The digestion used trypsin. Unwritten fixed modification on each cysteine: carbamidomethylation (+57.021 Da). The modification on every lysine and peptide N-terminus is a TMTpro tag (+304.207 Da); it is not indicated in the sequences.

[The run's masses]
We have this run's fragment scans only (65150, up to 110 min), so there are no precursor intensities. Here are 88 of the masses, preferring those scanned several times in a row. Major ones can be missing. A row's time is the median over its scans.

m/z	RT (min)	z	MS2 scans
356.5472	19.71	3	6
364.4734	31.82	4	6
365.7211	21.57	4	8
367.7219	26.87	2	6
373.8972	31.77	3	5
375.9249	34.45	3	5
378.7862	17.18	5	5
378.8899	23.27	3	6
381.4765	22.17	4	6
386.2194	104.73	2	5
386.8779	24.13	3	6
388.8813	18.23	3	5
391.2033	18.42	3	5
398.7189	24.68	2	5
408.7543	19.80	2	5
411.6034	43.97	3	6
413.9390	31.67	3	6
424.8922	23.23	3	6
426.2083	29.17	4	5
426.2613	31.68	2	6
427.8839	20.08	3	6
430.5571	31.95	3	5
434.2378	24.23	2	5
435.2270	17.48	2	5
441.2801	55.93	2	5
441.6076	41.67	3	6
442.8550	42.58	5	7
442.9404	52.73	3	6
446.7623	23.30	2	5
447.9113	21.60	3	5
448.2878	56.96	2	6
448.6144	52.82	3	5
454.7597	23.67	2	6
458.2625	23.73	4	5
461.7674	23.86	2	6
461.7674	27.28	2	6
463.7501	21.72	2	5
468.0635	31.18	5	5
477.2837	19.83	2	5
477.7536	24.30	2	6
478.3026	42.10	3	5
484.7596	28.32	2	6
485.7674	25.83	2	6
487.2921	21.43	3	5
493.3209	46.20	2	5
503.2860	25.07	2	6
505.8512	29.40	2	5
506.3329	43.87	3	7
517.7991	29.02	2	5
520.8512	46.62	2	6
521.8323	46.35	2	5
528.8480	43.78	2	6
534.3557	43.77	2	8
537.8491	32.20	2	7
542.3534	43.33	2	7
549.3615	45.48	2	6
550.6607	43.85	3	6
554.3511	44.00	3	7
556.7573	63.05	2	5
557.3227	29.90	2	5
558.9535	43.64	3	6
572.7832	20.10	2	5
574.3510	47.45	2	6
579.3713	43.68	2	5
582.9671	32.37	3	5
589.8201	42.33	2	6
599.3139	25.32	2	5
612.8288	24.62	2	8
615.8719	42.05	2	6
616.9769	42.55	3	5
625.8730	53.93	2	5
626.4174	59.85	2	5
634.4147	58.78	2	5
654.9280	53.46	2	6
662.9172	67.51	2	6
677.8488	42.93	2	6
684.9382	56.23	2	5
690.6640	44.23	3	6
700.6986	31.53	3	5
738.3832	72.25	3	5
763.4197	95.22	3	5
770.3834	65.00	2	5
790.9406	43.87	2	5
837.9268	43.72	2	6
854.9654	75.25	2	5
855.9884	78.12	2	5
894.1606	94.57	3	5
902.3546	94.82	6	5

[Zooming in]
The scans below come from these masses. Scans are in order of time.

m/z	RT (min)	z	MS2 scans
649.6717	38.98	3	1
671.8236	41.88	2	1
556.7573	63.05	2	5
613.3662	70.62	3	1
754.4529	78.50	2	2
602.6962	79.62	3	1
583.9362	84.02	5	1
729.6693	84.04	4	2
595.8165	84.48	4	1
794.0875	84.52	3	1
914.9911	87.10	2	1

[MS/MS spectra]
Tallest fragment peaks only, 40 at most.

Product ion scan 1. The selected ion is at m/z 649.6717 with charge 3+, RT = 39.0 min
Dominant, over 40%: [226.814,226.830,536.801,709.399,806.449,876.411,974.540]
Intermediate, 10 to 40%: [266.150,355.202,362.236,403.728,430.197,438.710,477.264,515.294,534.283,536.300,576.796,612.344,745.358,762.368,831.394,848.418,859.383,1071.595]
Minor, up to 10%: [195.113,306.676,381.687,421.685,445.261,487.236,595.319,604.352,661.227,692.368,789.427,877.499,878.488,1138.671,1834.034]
Explained peaks: 195.113 -> internal PP, 266.150 -> internal PPA, 306.676 -> y6^2+, 355.202 -> y7^2+, 362.236 -> b1, 403.728 -> y8^2+, 477.264 -> b2, 515.294 -> y5, 534.283 -> b3, 536.300 -> y11^2+, 536.801 -> y11^2+ 13C, 595.319 -> y6-NH3, 612.344 -> y6, 692.368 -> y7-NH3, 709.399 -> y7, 762.368 -> b5, 789.427 -> y8-NH3, 806.449 -> y8, 848.418 -> a6, 859.383 -> b6-NH3, 876.411 -> b6, 974.540 -> y10, 1071.595 -> y11
Leading candidate: GN(+0.98)GNNNPPAPPPPGSVR
Conf.: 0.99
Other candidates: none close

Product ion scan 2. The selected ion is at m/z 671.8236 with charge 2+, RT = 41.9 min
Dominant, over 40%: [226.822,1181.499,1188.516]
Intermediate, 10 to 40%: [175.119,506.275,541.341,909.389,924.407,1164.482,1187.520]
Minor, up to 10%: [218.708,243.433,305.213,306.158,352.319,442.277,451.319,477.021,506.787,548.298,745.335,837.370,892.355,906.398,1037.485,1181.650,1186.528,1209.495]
Explained peaks: 175.119 -> y1, 305.213 -> tag ion, 306.158 -> y2, 506.275 -> y4, 548.298 -> b2, 837.370 -> b4, 892.355 -> y7-NH3, 906.398 -> b5-H2O, 909.389 -> y7, 924.407 -> b5, 1037.485 -> b6
Leading candidate: ENCESLMR
Conf.: 0.99
Other candidates: none close

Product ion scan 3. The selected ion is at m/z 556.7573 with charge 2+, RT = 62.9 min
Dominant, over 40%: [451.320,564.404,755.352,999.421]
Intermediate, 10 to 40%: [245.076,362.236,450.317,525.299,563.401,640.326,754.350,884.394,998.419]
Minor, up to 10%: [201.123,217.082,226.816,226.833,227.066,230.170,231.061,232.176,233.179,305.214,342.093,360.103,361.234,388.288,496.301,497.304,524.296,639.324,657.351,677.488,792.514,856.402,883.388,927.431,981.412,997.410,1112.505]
Explained peaks: -
Leading candidate: no confident match

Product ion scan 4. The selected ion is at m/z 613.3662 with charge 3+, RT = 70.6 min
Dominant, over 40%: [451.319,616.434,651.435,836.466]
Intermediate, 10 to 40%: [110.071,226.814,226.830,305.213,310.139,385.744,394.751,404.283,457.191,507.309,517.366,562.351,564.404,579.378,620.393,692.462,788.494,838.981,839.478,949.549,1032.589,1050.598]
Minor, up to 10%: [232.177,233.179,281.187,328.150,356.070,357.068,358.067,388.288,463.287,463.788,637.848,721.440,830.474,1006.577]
Explained peaks: 110.071 -> imm. H, 305.213 -> tag ion, 385.744 -> y4-H2O^2+, 394.751 -> y4^2+, 451.319 -> y1, 507.309 -> b2, 564.404 -> y2, 620.393 -> b3, 637.848 -> b9^2+, 651.435 -> y3, 721.440 -> b4, 788.494 -> y4, 836.466 -> b5, 949.549 -> b6, 1032.589 -> b7-H2O, 1050.598 -> b7
Leading candidate: TTLTDLTHSLK
Conf.: 0.99
Other candidates: none close

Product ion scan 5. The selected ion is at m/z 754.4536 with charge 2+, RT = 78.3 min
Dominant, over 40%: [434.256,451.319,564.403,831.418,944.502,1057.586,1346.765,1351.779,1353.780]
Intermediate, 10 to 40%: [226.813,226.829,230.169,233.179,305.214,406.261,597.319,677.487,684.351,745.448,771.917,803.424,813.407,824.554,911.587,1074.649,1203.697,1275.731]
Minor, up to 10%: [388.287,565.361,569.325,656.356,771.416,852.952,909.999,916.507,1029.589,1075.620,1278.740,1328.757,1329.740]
Explained peaks: 305.214 -> tag ion, 406.261 -> a1, 434.256 -> b1, 451.319 -> y1, 564.403 -> y2, 569.325 -> a2, 597.319 -> b2, 656.356 -> a3, 677.487 -> y3, 684.351 -> b3, 745.448 -> prec-H2O^2+, 803.424 -> a4, 813.407 -> b4-H2O, 824.554 -> y4, 831.418 -> b4, 911.587 -> y5, 916.507 -> a5, 944.502 -> b5, 1029.589 -> a6, 1057.586 -> b6, 1074.649 -> y6
Leading candidate: EYSFLIK
Conf.: 0.99
Other candidates: none close

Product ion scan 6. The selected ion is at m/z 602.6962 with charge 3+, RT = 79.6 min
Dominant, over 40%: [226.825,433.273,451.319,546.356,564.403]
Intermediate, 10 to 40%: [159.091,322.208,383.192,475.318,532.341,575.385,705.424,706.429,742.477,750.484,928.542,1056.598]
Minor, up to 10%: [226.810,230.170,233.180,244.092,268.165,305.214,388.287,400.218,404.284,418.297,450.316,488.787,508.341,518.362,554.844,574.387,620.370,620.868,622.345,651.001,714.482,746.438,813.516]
Explained peaks: 159.091 -> imm. W, 244.092 -> internal DQ, 268.165 -> internal PVA, 305.214 -> tag ion, 383.192 -> internal PVAD, 433.273 -> b1, 451.319 -> y1, 518.362 -> a2, 546.356 -> b2, 564.403 -> y2, 714.482 -> a4, 742.477 -> b4, 750.484 -> y3, 813.516 -> b5, 928.542 -> b6, 1056.598 -> b7
Leading candidate: QIPVADQWLK
Conf.: 0.99
Other candidates: none close

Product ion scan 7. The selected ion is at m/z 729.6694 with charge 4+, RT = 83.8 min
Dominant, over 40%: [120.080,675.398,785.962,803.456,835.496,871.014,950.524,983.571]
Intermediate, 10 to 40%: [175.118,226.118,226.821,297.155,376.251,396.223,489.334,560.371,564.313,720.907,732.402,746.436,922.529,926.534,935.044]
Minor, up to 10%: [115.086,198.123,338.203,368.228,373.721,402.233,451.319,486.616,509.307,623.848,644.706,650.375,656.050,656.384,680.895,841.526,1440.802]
Explained peaks: 120.080 -> imm. F, 175.118 -> y1, 198.123 -> internal PQ-CO, 226.118 -> internal PQ, 297.155 -> internal PQA, 376.251 -> b1, 396.223 -> internal PQAV, 486.616 -> y12^3+, 489.334 -> b2, 509.307 -> internal PQAVI, 560.371 -> b3, 656.050 -> y17^3+, 656.384 -> y17^3+ 13C, 675.398 -> b4, 680.895 -> y11^2+, 720.907 -> y12-NH3^2+, 746.436 -> b5, 785.962 -> y13^2+, 803.456 -> b6, 835.496 -> y14^2+, 841.526 -> y7, 871.014 -> y15^2+, 922.529 -> a7, 926.534 -> y16-NH3^2+, 935.044 -> y16^2+, 950.524 -> b7, 983.571 -> y17^2+, 1440.802 -> b12-H2O
Leading candidate: ALADAGFPQAVIPPHERPFIPVLR
Conf.: 0.99
Other candidates: none close

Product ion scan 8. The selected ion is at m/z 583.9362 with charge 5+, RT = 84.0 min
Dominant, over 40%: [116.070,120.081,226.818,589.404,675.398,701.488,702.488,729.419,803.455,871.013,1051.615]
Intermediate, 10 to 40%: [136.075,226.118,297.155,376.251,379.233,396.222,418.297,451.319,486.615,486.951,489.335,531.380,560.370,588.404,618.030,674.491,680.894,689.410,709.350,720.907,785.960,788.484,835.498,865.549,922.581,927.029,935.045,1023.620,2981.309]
The same neutral mass as scan 7, in a different charge state and at about the same time. Recurring here: that scan's b4, b6, y11^2+, y12^3+, y13^2+, y14^2+, y15^2+ and y16^2+.
Explained peaks: 120.081 -> imm. F, 226.118 -> internal PQ, 297.155 -> internal PQA, 376.251 -> b1, 396.222 -> internal PQAV, 486.615 -> y12^3+, 486.951 -> y12^3+ 13C, 489.335 -> b2, 560.370 -> b3, 675.398 -> b4, 680.894 -> y11^2+, 720.907 -> y12-NH3^2+, 729.419 -> y12^2+, 785.960 -> y13^2+, 803.455 -> b6, 835.498 -> y14^2+, 871.013 -> y15^2+, 935.045 -> y16^2+
Leading candidate: ALADAGFPQAVIPPHERPFIPVLR
Conf.: 0.90
Other candidates: none close

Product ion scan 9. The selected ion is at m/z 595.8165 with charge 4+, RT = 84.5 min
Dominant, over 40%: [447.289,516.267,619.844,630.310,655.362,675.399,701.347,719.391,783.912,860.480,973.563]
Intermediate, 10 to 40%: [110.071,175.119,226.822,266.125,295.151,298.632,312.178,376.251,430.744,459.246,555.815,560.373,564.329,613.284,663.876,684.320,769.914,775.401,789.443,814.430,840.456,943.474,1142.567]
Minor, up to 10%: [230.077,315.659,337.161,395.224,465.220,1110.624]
Explained peaks: 110.071 -> imm. H, 175.119 -> y1, 230.077 -> internal DN, 266.125 -> internal HQ, 295.151 -> y2-NH3, 312.178 -> y2, 315.659 -> y5^2+, 337.161 -> internal HQA, 376.251 -> b1, 447.289 -> b2, 459.246 -> y3, 465.220 -> internal HQAQ, 516.267 -> y4, 555.815 -> b8^2+, 560.373 -> b3, 613.284 -> y5-NH3, 619.844 -> b9^2+, 630.310 -> y5, 655.362 -> b10^2+, 675.399 -> b4, 684.320 -> y6-NH3, 701.347 -> y6, 719.391 -> b11^2+, 775.401 -> b12-NH3^2+, 783.912 -> b12^2+, 789.443 -> b5, 814.430 -> y7, 840.456 -> b13^2+, 860.480 -> b6, 943.474 -> y8, 973.563 -> b7, 1110.624 -> b8, 1142.567 -> y10
Leading candidate: AAIDNAIHQAQELANGFHR
Conf.: 0.99
Other candidates: none close

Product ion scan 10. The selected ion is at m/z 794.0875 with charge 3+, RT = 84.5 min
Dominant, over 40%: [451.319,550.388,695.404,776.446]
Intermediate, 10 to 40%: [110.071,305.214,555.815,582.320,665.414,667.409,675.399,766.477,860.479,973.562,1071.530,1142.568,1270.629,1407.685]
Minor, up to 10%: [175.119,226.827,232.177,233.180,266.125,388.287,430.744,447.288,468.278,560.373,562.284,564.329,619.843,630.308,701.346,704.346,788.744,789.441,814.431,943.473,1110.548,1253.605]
The same neutral mass as scan 9, at another charge and at about the same time. The peaks in common include that scan's b8^2+, b9^2+, y1, y5, y6, y7, y8 and y10.
Explained peaks: 110.071 -> imm. H, 175.119 -> y1, 305.214 -> tag ion, 447.288 -> b2, 555.815 -> b8^2+, 560.373 -> b3, 619.843 -> b9^2+, 630.308 -> y5, 675.399 -> b4, 701.346 -> y6, 704.346 -> y12^2+, 789.441 -> b5, 814.431 -> y7, 860.479 -> b6, 943.473 -> y8, 973.562 -> b7, 1071.530 -> y9, 1142.568 -> y10, 1253.605 -> y11-NH3, 1270.629 -> y11, 1407.685 -> y12
Leading candidate: AAIDNAIHQAQELANGFHR
Conf.: 0.99
Other candidates: none close

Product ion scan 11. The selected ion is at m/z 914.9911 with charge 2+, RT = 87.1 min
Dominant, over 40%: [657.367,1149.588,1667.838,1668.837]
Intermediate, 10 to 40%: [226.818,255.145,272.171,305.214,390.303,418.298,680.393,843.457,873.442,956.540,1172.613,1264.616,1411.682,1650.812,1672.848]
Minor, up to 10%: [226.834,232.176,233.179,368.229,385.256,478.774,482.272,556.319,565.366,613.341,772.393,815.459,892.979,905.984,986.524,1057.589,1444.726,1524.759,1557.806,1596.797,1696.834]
Explained peaks: 255.145 -> y2-NH3, 272.171 -> y2, 305.214 -> tag ion, 368.229 -> y3-NH3, 385.256 -> y3, 390.303 -> a1, 418.298 -> b1, 482.272 -> y4-NH3, 556.319 -> y5, 565.366 -> b2, 657.367 -> y6, 680.393 -> b3, 772.393 -> y7, 815.459 -> a4, 843.457 -> b4, 873.442 -> y8, 905.984 -> prec-H2O^2+, 956.540 -> b5, 986.524 -> y9, 1057.589 -> b6, 1149.588 -> y10, 1172.613 -> b7, 1264.616 -> y11, 1411.682 -> y12, 1444.726 -> b10, 1557.806 -> b11
Leading candidate: LFDYLTDTGNLPR
Conf.: 0.99
Other candidates: none close

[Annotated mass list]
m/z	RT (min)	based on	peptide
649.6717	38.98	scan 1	GN(+0.98)GNNNPPAPPPPGSVR
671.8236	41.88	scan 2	ENCESLMR
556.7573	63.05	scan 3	unknown
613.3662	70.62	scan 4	TTLTDLTHSLK
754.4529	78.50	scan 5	EYSFLIK
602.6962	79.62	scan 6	QIPVADQWLK
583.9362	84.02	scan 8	ALADAGFPQAVIPPHERPFIPVLR
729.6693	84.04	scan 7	ALADAGFPQAVIPPHERPFIPVLR
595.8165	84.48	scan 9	AAIDNAIHQAQELANGFHR
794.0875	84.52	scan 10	AAIDNAIHQAQELANGFHR
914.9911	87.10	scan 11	LFDYLTDTGNLPR